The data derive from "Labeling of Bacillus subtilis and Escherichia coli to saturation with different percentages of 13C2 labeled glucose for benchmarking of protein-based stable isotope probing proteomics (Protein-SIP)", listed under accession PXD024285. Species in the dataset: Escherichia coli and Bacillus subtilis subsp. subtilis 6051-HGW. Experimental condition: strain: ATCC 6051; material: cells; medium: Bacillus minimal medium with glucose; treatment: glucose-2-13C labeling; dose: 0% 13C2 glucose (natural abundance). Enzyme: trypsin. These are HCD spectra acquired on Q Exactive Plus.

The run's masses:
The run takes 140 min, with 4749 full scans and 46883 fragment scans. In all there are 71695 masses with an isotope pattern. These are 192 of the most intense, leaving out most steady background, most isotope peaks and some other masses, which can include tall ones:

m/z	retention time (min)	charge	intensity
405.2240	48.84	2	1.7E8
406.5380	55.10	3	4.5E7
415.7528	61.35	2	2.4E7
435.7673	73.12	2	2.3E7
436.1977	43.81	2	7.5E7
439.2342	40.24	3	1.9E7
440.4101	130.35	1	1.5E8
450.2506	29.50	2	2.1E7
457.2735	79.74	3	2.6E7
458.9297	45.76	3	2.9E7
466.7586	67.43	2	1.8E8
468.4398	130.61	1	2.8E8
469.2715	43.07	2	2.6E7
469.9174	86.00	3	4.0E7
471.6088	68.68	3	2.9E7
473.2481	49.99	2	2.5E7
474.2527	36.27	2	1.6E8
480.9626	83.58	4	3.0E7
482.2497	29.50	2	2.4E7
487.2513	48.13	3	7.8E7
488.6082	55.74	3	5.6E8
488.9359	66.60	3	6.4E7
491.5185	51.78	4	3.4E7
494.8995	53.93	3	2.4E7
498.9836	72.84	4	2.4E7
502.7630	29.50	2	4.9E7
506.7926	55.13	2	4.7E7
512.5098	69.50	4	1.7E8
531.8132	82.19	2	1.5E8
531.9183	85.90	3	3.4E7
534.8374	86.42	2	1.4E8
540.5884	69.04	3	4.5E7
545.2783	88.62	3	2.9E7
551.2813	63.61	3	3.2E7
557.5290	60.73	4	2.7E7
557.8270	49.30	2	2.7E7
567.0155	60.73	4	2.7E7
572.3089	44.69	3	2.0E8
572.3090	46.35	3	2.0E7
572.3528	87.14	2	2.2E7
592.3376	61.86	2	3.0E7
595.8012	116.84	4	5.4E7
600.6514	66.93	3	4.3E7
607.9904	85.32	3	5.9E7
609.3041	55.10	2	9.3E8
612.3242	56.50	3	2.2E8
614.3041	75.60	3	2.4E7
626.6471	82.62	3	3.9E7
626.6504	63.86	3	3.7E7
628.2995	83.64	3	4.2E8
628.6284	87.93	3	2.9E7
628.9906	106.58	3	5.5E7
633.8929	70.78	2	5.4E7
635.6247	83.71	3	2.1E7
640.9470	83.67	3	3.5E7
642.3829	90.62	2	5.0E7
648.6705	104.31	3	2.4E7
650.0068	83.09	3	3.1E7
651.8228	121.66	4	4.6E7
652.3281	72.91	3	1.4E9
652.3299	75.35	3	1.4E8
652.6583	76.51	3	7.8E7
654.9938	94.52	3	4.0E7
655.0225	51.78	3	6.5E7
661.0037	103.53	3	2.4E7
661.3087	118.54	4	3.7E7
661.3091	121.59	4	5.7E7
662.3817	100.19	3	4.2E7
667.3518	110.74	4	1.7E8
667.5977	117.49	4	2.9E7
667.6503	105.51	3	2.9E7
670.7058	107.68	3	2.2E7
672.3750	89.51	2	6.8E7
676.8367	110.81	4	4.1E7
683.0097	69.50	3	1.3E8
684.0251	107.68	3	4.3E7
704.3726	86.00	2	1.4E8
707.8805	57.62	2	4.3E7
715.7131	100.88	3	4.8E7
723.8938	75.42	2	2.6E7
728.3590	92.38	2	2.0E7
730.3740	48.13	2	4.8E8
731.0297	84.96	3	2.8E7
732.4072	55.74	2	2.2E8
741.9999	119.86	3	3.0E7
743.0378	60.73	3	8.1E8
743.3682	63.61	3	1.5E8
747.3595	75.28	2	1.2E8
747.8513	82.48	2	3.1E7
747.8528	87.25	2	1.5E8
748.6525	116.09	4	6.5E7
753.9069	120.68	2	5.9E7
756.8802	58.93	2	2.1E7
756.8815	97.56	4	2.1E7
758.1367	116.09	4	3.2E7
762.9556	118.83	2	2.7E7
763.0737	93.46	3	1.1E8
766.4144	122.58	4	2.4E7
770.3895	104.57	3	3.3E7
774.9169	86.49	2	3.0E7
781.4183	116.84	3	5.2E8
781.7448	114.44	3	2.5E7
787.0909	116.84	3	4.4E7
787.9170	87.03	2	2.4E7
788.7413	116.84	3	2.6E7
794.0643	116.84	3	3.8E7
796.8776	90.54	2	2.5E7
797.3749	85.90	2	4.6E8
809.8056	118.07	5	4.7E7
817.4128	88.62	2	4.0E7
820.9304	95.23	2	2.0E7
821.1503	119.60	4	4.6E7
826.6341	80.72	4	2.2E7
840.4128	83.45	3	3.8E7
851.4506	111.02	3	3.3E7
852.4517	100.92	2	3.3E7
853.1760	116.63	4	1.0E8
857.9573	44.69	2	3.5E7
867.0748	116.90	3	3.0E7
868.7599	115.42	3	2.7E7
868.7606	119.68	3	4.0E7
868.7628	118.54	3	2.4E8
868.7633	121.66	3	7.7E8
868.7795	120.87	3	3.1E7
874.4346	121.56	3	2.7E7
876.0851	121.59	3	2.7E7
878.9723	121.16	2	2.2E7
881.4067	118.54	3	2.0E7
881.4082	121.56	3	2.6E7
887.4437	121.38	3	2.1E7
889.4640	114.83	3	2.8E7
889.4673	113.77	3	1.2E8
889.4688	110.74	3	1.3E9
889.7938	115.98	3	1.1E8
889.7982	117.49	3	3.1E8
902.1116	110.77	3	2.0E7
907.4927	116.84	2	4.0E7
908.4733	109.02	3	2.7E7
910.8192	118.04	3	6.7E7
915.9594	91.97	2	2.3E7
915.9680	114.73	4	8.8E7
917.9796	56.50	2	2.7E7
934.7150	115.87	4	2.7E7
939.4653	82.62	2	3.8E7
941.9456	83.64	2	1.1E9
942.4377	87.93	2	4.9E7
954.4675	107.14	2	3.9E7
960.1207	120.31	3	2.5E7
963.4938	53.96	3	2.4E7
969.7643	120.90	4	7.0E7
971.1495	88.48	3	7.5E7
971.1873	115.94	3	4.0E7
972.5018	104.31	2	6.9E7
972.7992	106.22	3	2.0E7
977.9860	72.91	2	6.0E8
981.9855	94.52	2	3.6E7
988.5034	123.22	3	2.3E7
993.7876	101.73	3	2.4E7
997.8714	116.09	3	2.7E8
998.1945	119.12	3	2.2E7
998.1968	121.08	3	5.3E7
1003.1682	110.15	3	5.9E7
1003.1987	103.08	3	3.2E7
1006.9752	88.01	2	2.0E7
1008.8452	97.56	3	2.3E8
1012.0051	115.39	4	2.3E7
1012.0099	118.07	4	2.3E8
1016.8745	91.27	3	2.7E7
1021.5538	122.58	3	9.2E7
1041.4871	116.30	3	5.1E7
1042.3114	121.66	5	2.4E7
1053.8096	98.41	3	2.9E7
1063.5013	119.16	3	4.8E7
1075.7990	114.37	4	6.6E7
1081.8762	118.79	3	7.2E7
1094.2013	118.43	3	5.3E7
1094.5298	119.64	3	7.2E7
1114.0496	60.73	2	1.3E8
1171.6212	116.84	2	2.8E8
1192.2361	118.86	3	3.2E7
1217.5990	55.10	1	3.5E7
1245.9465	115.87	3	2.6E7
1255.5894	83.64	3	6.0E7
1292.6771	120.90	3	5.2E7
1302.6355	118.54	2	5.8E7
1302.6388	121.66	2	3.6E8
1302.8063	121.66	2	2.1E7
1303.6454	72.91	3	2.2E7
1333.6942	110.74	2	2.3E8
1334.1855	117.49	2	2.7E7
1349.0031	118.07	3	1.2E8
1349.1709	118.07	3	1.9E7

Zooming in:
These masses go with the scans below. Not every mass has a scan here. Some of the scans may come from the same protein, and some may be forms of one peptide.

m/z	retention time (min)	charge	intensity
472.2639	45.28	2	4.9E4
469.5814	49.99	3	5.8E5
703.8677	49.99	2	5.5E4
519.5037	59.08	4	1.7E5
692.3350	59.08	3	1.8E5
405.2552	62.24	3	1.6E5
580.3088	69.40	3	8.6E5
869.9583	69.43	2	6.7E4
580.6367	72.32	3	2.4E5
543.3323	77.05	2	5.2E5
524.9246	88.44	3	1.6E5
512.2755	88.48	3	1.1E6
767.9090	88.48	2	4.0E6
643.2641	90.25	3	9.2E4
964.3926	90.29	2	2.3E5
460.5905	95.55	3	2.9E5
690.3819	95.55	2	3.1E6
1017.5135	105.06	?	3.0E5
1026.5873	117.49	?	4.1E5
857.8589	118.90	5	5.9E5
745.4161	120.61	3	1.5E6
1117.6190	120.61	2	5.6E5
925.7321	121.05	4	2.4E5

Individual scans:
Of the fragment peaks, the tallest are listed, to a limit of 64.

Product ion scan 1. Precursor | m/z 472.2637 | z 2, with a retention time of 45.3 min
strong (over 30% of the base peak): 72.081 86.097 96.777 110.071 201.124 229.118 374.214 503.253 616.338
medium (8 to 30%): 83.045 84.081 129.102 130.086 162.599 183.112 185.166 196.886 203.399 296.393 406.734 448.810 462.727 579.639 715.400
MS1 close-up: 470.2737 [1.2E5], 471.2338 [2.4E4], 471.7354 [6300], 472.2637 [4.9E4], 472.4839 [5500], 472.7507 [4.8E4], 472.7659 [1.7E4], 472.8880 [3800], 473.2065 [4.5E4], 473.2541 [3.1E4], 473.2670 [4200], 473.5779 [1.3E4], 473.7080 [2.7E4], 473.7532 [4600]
Matched peaks: 72.081 is imm(V) | 86.097 is imm(L/I) | 201.124 is a2 | 229.118 is b2 | 374.214 is y3 | 503.253 is y4 | 616.338 is y5 | 715.400 is y6
Candidates:
  EVVIEAQR (0.98)
Source protein: Formate-dependent phosphoribosylglycinamide formyltransferase (purT, P39771)

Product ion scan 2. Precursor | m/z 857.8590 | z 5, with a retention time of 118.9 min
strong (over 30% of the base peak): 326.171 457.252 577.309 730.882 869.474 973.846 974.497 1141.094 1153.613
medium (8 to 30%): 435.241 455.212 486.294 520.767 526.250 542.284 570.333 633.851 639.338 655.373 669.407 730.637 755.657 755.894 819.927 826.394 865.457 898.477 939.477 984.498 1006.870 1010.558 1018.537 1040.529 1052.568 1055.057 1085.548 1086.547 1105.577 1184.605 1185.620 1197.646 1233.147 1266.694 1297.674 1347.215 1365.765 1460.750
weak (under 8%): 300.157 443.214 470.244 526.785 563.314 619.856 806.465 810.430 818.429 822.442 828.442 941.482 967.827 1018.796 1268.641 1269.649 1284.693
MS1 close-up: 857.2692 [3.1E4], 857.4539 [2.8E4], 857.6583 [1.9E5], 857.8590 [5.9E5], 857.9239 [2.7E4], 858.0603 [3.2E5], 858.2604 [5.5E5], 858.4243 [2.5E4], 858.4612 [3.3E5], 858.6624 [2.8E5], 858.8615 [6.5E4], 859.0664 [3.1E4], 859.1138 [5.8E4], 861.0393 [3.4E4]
Matched peaks: 300.157 is int. VEA | 326.171 is int. PDL | 455.212 is int. PEVE | 457.252 is y4 | 520.767 is b9++ | 526.250 is int. PEVEA | 570.333 is y5 | 577.309 is b10++ | 633.851 is b11++ | 639.338 is int. PEVEAI | 669.407 is y6 | 755.894 is y13++ | 806.465 is y7 | 810.430 is b7-H2O | 819.927 is y14++ | 822.442 is y22+++ | 828.442 is b7 | 865.457 is y23+++ | 898.477 is y24+++ | 941.482 is y25+++ | 973.846 is y26+++ | 1006.870 is y27+++ | 1010.558 is y9 | 1040.529 is b9 | 1055.057 is y18++ | 1105.577 is y19++ | 1141.094 is y20++ | 1153.613 is b10 | 1197.646 is y21++ | 1233.147 is y22++ | 1266.694 is b11 | 1268.641 is y11 | 1269.649 is y11 iso1 | 1297.674 is y23++ | 1347.215 is y24++ | 1365.765 is b12
Candidates:
  TIIEKENPDLIVPEVEAIATDELLKLEEEGFHVIPNAR with an M+1 precursor (0.99)
Source protein: Formate-dependent phosphoribosylglycinamide formyltransferase (purT, P39771)

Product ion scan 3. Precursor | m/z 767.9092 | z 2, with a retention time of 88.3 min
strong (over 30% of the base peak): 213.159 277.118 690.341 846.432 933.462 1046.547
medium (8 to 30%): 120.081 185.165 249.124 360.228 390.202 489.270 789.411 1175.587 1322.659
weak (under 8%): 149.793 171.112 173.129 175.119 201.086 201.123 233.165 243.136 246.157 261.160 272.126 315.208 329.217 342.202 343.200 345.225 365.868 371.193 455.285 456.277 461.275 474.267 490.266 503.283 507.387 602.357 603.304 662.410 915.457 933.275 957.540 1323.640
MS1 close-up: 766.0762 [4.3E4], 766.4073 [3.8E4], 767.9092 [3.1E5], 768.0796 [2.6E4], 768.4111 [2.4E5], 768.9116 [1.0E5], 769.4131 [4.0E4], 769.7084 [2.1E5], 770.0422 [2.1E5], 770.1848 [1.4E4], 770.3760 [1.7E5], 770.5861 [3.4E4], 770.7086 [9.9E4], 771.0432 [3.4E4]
Matched peaks: 120.081 is imm(F) | 171.112 is int. VA | 173.129 is int. IS-CO | 175.119 is y1 | 185.165 is a2 | 201.123 is int. IS | 213.159 is b2 | 233.165 is int. LF-CO | 243.136 is int. EI | 246.157 is y2 | 249.124 is int. FE-CO | 261.160 is int. LF | 277.118 is int. FE | 345.225 is y3 | 360.228 is b3 | 390.202 is int. LFE | 461.275 is a4 | 474.267 is y4 | 489.270 is b4 | 503.283 is int. LFEI | 602.357 is b5 | 603.304 is y5 | 690.341 is y6 | 789.411 is y7 | 846.432 is y8 | 915.457 is y9-H2O | 933.462 is y9 | 1046.547 is y10 | 1175.587 is y11 | 1322.659 is y12
Candidates:
  VLFEISGVSEEVAR (0.99)
Source protein: Large ribosomal subunit protein uL16 (rplP, P14577)

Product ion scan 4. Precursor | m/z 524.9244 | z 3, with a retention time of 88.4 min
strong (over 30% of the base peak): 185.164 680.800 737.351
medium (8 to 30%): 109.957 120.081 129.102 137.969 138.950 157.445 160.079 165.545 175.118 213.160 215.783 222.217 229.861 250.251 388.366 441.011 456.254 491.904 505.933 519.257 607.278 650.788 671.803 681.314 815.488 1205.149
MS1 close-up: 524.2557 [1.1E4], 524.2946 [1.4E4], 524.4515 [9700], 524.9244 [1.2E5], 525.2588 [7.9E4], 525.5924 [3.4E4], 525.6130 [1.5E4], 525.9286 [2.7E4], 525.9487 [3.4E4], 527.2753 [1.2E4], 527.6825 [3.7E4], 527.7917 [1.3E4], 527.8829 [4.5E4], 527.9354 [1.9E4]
Matched peaks: 120.081 is imm(F) | 175.118 is y1 | 185.164 is a2 | 213.160 is b2 | 456.254 is y4-H2O | 491.904 is y13+++ | 519.257 is precursor-NH3+++ | 607.278 is y11++ | 671.803 is y12-H2O++ | 680.800 is y12++ | 737.351 is y13++
Candidates:
  VLFEISGVSEEVAR and a calcium ion in place of two protons (+37.947 Da), position not fixed by the fragments (0.30)
Source protein: Large ribosomal subunit protein uL16 (rplP, P14577), if the peptide is right

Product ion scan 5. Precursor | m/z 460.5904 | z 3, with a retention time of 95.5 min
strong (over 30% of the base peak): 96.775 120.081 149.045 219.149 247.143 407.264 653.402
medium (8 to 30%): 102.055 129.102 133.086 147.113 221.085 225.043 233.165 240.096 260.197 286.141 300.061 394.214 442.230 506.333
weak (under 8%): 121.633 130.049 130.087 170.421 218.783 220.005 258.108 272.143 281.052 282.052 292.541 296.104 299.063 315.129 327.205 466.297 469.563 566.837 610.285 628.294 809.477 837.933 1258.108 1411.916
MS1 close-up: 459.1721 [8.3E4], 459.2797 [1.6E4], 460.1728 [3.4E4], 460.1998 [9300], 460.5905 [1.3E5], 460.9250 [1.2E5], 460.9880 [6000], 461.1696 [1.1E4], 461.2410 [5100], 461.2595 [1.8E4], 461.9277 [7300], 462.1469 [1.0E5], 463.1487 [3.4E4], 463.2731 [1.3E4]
Matched peaks: 102.055 is imm(E) | 120.081 is imm(F) | 129.102 is y1-H2O | 130.087 is y1-NH3 | 147.113 is y1 | 219.149 is int. VF-CO | 240.096 is int. EQ-H2O | 247.143 is int. VF | 258.108 is int. EQ | 260.197 is y2 | 286.141 is int. EGV | 315.129 is int. QEG | 327.205 is y5++ | 394.214 is int. FVF | 407.264 is y3 | 442.230 is b4 | 506.333 is y4 | 610.285 is b6-H2O | 628.294 is b6 | 653.402 is y5
Candidates:
  IAEQEGVFVFLK (0.99)
Source protein: Monothiol bacilliredoxin BrxC (brxC, P39914)

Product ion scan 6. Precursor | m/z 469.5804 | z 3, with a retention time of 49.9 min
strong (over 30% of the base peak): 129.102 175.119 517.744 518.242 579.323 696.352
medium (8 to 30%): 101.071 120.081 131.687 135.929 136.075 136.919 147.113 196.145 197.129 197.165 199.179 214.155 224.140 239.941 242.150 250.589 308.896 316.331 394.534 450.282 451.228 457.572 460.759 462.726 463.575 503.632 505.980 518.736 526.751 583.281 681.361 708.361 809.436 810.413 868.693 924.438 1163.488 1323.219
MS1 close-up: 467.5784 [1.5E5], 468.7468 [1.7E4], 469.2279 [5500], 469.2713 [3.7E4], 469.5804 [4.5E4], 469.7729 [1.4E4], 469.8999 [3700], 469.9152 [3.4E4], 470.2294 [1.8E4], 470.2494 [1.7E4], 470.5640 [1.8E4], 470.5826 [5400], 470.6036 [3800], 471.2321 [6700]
Matched peaks: 101.071 is a1 | 120.081 is imm(F) | 175.119 is y1 | 214.155 is a2 | 224.140 is b2-H2O | 242.150 is b2 | 450.282 is y3 | 462.726 is y7++ | 463.575 is precursor-H2O+++ | 517.744 is y8-H2O++ | 518.242 is y8-NH3++ | 526.751 is y8++ | 579.323 is y4 | 681.361 is b6-H2O | 708.361 is y5 | 924.438 is y7
Candidates:
  QLIQSEEEFKR (0.99)
Source protein: Monothiol bacilliredoxin BrxC (brxC, P39914)

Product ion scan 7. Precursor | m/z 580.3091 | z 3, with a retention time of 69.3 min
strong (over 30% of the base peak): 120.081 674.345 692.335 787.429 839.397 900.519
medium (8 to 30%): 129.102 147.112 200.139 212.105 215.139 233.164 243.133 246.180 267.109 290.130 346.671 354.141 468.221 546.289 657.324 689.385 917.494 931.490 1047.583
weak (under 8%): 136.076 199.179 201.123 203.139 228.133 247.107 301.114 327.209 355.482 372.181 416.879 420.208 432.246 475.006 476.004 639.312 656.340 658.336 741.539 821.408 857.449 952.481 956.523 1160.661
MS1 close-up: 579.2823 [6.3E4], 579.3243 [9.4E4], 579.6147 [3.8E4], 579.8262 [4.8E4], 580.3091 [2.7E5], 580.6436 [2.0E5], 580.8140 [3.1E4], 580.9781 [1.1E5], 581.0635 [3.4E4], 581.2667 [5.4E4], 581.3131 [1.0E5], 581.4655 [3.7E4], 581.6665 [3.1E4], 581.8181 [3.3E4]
Matched peaks: 120.081 is imm(F) | 129.102 is y1-H2O | 147.112 is y1 | 246.180 is y2 | 267.109 is b2 | 290.130 is b5++ | 301.114 is int. NGE | 346.671 is b6++ | 354.141 is b3 | 420.208 is b7++ | 432.246 is y4 | 546.289 is y5 | 656.340 is y6-H2O | 657.324 is y6-NH3 | 674.345 is y6 | 692.335 is b6 | 787.429 is y7 | 821.408 is b7-H2O | 839.397 is b7 | 900.519 is y8 | 952.481 is b8 | 1047.583 is y9 | 1160.661 is y10
Candidates:
  HESPQIFIIQNGEVK (0.99)
Source protein: Monothiol bacilliredoxin BrxC (brxC, P39914)

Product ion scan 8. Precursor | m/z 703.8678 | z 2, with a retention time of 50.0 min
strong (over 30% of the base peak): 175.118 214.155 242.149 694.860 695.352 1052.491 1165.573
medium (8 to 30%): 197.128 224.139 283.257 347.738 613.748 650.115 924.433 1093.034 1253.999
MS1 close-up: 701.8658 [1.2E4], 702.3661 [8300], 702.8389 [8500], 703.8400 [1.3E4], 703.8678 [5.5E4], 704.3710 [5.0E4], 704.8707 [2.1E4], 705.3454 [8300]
The same neutral mass as scan 6, in a different charge state and at about the same time. The peaks in common include scan 6's b2, y1 and y7.
Matched peaks: 175.118 is y1 | 214.155 is a2 | 224.139 is b2-H2O | 242.149 is b2 | 694.860 is precursor-H2O++ | 695.352 is precursor-NH3++ | 924.433 is y7 | 1052.491 is y8 | 1165.573 is y9
Candidates:
  QLIQSEEEFKR (0.90)
Source protein: Monothiol bacilliredoxin BrxC (brxC, P39914)

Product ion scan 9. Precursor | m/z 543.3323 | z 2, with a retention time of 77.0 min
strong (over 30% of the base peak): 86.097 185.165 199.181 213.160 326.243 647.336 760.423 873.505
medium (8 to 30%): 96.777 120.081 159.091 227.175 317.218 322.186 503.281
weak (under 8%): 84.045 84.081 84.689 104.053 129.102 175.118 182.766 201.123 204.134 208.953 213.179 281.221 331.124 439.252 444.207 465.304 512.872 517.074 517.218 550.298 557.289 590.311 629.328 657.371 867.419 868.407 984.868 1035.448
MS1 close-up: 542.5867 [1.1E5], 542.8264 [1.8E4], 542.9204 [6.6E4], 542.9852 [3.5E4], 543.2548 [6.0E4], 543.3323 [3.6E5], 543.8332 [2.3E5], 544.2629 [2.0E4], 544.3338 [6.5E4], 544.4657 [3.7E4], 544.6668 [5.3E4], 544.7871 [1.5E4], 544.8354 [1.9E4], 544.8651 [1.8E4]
Matched peaks: 84.045 is imm(E-H2O) | 84.081 is imm(K-NH3) | 86.097 is imm(L/I) | 129.102 is y1-H2O | 185.165 is a2 | 199.181 is int. LL-CO | 204.134 is y2 | 213.160 is b2 | 227.175 is int. LL | 317.218 is y3 | 326.243 is b3 | 331.124 is int. GSGE | 503.281 is y5 | 590.311 is y6 | 629.328 is y7-H2O | 647.336 is y7 | 760.423 is y8 | 873.505 is y9
Candidates:
  VLLLGSGELGK (0.99)
Source protein: Formate-dependent phosphoribosylglycinamide formyltransferase (purT, P39771)

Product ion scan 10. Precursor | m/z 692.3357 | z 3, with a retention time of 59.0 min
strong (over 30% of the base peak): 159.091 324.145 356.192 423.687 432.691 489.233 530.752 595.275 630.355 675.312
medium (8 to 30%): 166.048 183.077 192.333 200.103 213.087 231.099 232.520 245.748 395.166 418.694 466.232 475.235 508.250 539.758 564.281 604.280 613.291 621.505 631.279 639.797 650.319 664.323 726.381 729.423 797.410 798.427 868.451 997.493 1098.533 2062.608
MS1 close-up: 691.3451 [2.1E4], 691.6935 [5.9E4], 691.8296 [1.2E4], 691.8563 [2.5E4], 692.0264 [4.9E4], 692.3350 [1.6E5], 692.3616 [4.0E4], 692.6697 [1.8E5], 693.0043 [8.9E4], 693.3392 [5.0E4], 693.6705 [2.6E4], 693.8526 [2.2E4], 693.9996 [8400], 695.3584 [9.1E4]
Matched peaks: 159.091 is imm(W) | 213.087 is int. TE-H2O | 231.099 is int. TE | 324.145 is b2 | 356.192 is y3 | 395.166 is int. EQH | 423.687 is b7-H2O++ | 432.691 is b7++ | 466.232 is y4-H2O | 489.233 is b8++ | 508.250 is int. IEQH | 530.752 is b9-H2O++ | 539.758 is b9++ | 595.275 is y5-H2O | 604.280 is b10++ | 613.291 is y5 | 631.279 is b5-H2O | 639.797 is b11++ | 675.312 is b12++ | 726.381 is y6 | 797.410 is y7 | 868.451 is y8 | 997.493 is y9 | 1098.533 is y10
Candidates:
  WHTSHSQITEAAIEQHLS (0.99)
Source protein: Monothiol bacilliredoxin BrxC (brxC, P39914)

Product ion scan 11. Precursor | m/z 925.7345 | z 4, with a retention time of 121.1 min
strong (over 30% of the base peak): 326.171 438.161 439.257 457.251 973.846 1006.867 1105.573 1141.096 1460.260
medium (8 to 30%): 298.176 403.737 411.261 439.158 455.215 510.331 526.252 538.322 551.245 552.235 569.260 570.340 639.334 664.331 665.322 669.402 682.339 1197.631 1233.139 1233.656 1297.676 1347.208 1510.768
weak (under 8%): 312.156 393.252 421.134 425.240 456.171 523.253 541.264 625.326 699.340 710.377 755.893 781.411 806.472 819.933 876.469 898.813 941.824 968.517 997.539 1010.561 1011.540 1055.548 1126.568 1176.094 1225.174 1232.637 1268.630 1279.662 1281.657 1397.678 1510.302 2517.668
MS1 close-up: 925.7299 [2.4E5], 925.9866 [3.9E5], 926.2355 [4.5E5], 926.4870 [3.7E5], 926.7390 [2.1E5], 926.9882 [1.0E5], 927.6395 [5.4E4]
Matched peaks: 326.171 is int. PDL | 403.737 is y7++ | 425.240 is int. VPEV | 438.161 is b4-H2O | 439.257 is int. PDLI | 455.215 is int. PEVE | 456.171 is b4 | 457.251 is y4 | 526.252 is int. PEVEA | 538.322 is int. PDLIV | 541.264 is a5 | 551.245 is b5-H2O | 552.235 is b5-NH3 | 569.260 is b5 | 570.340 is y5 | 639.334 is int. PEVEAI | 664.331 is b6-H2O | 665.322 is b6-NH3 | 669.402 is y6 | 682.339 is b6 | 699.340 is y12++ | 755.893 is y13++ | 781.411 is b7 | 806.472 is y7 | 819.933 is y14++ | 876.469 is y15++ | 973.846 is y26+++ | 997.539 is y17++ | 1006.867 is y27+++ | 1010.561 is y9 | 1105.573 is y19++ | 1141.096 is y20++ | 1197.631 is y21++ | 1233.139 is y22++ | 1268.630 is y11 | 1297.676 is y23++ | 1347.208 is y24++ | 1397.678 is y12 | 1460.260 is y26++ | 1510.768 is y13
Candidates:
  ENPDLIVPEVEAIATDELLKLEEEGFHVIPNAR (0.99)
Source protein: Formate-dependent phosphoribosylglycinamide formyltransferase (purT, P39771)

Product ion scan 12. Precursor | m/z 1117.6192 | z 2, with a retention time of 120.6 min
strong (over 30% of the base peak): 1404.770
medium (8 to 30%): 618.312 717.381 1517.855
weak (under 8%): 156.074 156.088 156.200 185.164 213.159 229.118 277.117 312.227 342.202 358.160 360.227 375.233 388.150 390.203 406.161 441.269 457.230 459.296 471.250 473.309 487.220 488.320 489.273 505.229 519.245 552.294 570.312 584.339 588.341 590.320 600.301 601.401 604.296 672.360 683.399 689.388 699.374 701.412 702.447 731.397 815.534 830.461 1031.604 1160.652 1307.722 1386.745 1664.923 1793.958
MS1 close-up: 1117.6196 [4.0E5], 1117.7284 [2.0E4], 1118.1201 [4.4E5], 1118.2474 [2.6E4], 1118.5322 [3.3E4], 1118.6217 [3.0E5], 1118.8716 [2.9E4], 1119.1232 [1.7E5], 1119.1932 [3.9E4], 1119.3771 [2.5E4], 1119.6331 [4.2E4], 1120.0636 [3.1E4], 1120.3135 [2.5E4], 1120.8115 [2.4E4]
Matched peaks: 185.164 is a2 | 213.159 is b2 | 229.118 is int. VE | 277.117 is int. EF | 312.227 is b3 | 342.202 is int. IVE | 358.160 is int. VEE | 375.233 is y3 | 388.150 is int. EEF-H2O | 390.203 is int. EFI | 406.161 is int. EEF | 441.269 is b4 | 488.320 is y4 | 505.229 is int. VEEF | 519.245 is int. EEFI | 570.312 is b5 | 601.401 is y5 | 689.388 is a6 | 699.374 is b6-H2O | 702.447 is y6 | 717.381 is b6 | 815.534 is y7 | 830.461 is b7 | 1031.604 is y9 | 1160.652 is y10 | 1307.722 is y11 | 1404.770 is y12 | 1517.855 is y13 | 1664.923 is y14 | 1793.958 is y15
Candidates:
  VIVEEFIPFESEITLLTVR (0.99)
Source protein: Formate-dependent phosphoribosylglycinamide formyltransferase (purT, P39771)

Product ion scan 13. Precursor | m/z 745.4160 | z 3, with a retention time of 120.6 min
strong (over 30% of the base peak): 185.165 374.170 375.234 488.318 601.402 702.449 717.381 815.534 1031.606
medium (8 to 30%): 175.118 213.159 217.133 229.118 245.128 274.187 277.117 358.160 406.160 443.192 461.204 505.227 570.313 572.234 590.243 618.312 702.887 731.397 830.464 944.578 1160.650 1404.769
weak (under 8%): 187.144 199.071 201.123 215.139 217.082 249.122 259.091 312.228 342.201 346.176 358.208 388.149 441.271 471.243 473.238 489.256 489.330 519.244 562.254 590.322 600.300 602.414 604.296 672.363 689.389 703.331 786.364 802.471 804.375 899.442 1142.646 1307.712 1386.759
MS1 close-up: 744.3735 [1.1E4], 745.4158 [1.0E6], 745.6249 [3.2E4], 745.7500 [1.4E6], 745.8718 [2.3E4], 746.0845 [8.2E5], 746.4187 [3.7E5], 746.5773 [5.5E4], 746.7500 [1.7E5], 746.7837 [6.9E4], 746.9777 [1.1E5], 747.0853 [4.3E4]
Same neutral mass as scan 12, at another charge and at about the same time. Recurring here: that scan's y4, y5, y6, y7, y9, y10, y11 and y12.
Matched peaks: 175.118 is y1 | 185.165 is a2 | 187.144 is int. IT-CO | 199.071 is int. ES-H2O | 201.123 is int. TV | 213.159 is b2 | 215.139 is int. IT | 217.082 is int. ES | 217.133 is int. PF-CO | 229.118 is int. VE | 245.128 is int. PF | 249.122 is int. EF-CO | 259.091 is int. EE | 274.187 is y2 | 277.117 is int. EF | 312.228 is b3 | 342.201 is int. IVE | 358.160 is int. VEE | 358.208 is y3-NH3 | 374.170 is int. PFE | 375.234 is y3 | 388.149 is int. EEF-H2O | 406.160 is int. EEF | 441.271 is b4 | 461.204 is int. PFES | 471.243 is int. IVEE | 488.318 is y4 | 505.227 is int. VEEF | 519.244 is int. EEFI | 570.313 is b5 | 590.243 is int. PFESE | 601.402 is y5 | 689.389 is a6 | 702.449 is y6 | 702.887 is y12++ | 703.331 is int. PFESEI | 717.381 is b6 | 802.471 is a7 | 815.534 is y7 | 830.464 is b7 | 944.578 is y8 | 1031.606 is y9 | 1142.646 is y10-H2O | 1160.650 is y10 | 1307.712 is y11 | 1386.759 is y12-H2O | 1404.769 is y12
Candidates:
  VIVEEFIPFESEITLLTVR (0.99)
Source protein: Formate-dependent phosphoribosylglycinamide formyltransferase (purT, P39771)

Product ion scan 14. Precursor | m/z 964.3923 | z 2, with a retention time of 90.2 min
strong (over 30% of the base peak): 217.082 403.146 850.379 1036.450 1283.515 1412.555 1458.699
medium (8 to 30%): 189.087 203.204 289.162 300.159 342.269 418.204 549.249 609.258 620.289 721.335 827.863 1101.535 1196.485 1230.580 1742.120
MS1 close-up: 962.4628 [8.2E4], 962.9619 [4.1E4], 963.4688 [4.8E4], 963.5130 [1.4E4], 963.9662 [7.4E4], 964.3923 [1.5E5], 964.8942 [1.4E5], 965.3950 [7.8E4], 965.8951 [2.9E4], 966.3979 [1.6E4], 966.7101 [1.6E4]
Matched peaks: 189.087 is a2 | 217.082 is b2 | 289.162 is y3 | 403.146 is b4 | 418.204 is y4 | 549.249 is y5 | 620.289 is y6 | 721.335 is y7 | 850.379 is y8 | 1036.450 is y9 | 1196.485 is y10 | 1283.515 is y11 | 1412.555 is y12
Candidates:
  SEADLESC(+57.02)WETAMEGGR (0.99)
Source protein: Formate-dependent phosphoribosylglycinamide formyltransferase (purT, P39771)

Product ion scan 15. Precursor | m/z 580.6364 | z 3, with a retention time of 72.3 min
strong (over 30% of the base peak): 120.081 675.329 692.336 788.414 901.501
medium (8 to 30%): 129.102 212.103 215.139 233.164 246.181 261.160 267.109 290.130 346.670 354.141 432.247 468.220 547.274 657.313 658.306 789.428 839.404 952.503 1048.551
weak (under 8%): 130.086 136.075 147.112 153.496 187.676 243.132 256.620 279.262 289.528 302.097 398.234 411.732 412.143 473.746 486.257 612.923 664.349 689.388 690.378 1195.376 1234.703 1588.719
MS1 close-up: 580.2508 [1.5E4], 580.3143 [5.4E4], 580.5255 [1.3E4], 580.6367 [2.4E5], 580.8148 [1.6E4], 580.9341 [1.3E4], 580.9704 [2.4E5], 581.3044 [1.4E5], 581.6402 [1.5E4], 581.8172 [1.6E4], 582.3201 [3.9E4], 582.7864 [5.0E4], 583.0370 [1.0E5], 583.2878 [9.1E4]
Against scan 7, this peptide measures about 0.98 Da heavier. Shared peaks include scan 7's b5++, b6, b6++, b7, b8, y1, y2 and y4. Shifted by that mass: scan 7's y5 to 547.274, y6 to 675.329, y7 to 788.414, y8 to 901.501, y9 to 1048.551.
Matched peaks: 120.081 is imm(F) | 129.102 is y1-H2O | 130.086 is y1-NH3 | 147.112 is y1 | 233.164 is int. IF-CO | 246.181 is y2 | 261.160 is int. IF | 267.109 is b2 | 290.130 is b5++ | 302.097 is int. N(+0.98)GE | 346.670 is b6++ | 354.141 is b3 | 432.247 is y4 | 547.274 is y5 | 657.313 is y6-H2O | 658.306 is y6-NH3 | 675.329 is y6 | 692.336 is b6 | 788.414 is y7 | 839.404 is b7 | 901.501 is y8 | 952.503 is b8 | 1048.551 is y9
Candidates:
  HESPQIFIIQN(+0.98)GEVK (0.99)
Source protein: Monothiol bacilliredoxin BrxC (brxC, P39914)

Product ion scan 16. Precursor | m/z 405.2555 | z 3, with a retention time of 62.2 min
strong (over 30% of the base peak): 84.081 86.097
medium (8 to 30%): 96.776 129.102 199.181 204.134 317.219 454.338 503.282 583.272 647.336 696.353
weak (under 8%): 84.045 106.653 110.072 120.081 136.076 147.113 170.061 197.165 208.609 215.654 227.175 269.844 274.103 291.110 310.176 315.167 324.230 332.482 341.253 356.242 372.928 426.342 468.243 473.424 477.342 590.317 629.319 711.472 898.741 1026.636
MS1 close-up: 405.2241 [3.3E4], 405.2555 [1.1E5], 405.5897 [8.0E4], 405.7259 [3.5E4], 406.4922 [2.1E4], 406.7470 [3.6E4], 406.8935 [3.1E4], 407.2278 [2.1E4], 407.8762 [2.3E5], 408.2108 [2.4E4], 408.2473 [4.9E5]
Compared with scan 9, the neutral mass is about 128.09 Da heavier. Recurring here: that scan's y2, y3, y5, y6 and y7. Shifted by that mass: that scan's b2 to 341.253 (b3 here), b3 to 454.338 (b4 here).
Matched peaks: 84.045 is imm(E-H2O) | 84.081 is imm(K-NH3) | 86.097 is imm(L/I) | 129.102 is y1-H2O | 147.113 is y1 | 199.181 is int. LL-CO | 204.134 is y2 | 227.175 is int. LL | 274.103 is int. SGE | 315.167 is y7-H2O++ | 317.219 is y3 | 324.230 is b3-NH3 | 341.253 is b3 | 356.242 is b7++ | 426.342 is a4 | 454.338 is b4 | 503.282 is y5 | 590.317 is y6 | 629.319 is y7-H2O | 647.336 is y7 | 711.472 is b7
Candidates:
  KVLLLGSGELGK (0.99)
Source protein: Formate-dependent phosphoribosylglycinamide formyltransferase (purT, P39771)

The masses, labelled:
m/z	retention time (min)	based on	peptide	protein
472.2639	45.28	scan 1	EVVIEAQR	purT
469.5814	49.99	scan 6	QLIQSEEEFKR	brxC
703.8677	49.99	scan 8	QLIQSEEEFKR	brxC
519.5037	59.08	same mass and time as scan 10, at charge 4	WHTSHSQITEAAIEQHLS	brxC
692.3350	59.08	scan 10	WHTSHSQITEAAIEQHLS	brxC
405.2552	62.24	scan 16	KVLLLGSGELGK	purT
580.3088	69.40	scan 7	HESPQIFIIQNGEVK	brxC
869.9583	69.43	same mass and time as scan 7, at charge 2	HESPQIFIIQNGEVK	brxC
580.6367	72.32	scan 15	HESPQIFIIQN(+0.98)GEVK	brxC
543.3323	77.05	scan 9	VLLLGSGELGK	purT
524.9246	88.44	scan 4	VLFEISGVSEEVAR and a calcium ion in place of two protons (+37.947 Da), position not fixed by the fragments (only a guess)	rplP, if the peptide is right
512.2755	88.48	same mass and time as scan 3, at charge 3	VLFEISGVSEEVAR	rplP
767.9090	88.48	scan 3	VLFEISGVSEEVAR	rplP
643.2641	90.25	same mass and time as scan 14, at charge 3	SEADLESC(+57.02)WETAMEGGR	purT
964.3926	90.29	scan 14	SEADLESC(+57.02)WETAMEGGR	purT
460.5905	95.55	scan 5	IAEQEGVFVFLK	brxC
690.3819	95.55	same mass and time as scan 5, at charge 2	IAEQEGVFVFLK	brxC
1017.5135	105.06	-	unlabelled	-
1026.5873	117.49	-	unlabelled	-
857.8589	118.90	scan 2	TIIEKENPDLIVPEVEAIATDELLKLEEEGFHVIPNAR with an M+1 precursor	purT
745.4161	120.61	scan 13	VIVEEFIPFESEITLLTVR	purT
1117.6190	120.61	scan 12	VIVEEFIPFESEITLLTVR	purT
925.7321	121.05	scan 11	ENPDLIVPEVEAIATDELLKLEEEGFHVIPNAR	purT

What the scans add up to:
- Scans 1, 2, 9, 11, 12, 13, 14 and 16: 7 peptides of Formate-dependent phosphoribosylglycinamide formyltransferase (purT, P39771). These scans cover residues 6-25, 61-98, 162-178 and 184-202 of its 384 residues.
- Scans 5, 6, 7, 8, 10 and 15: 4 peptides of Monothiol bacilliredoxin BrxC (brxC, P39914). These scans cover residues 4-26 and 76-108 of its 108 residues.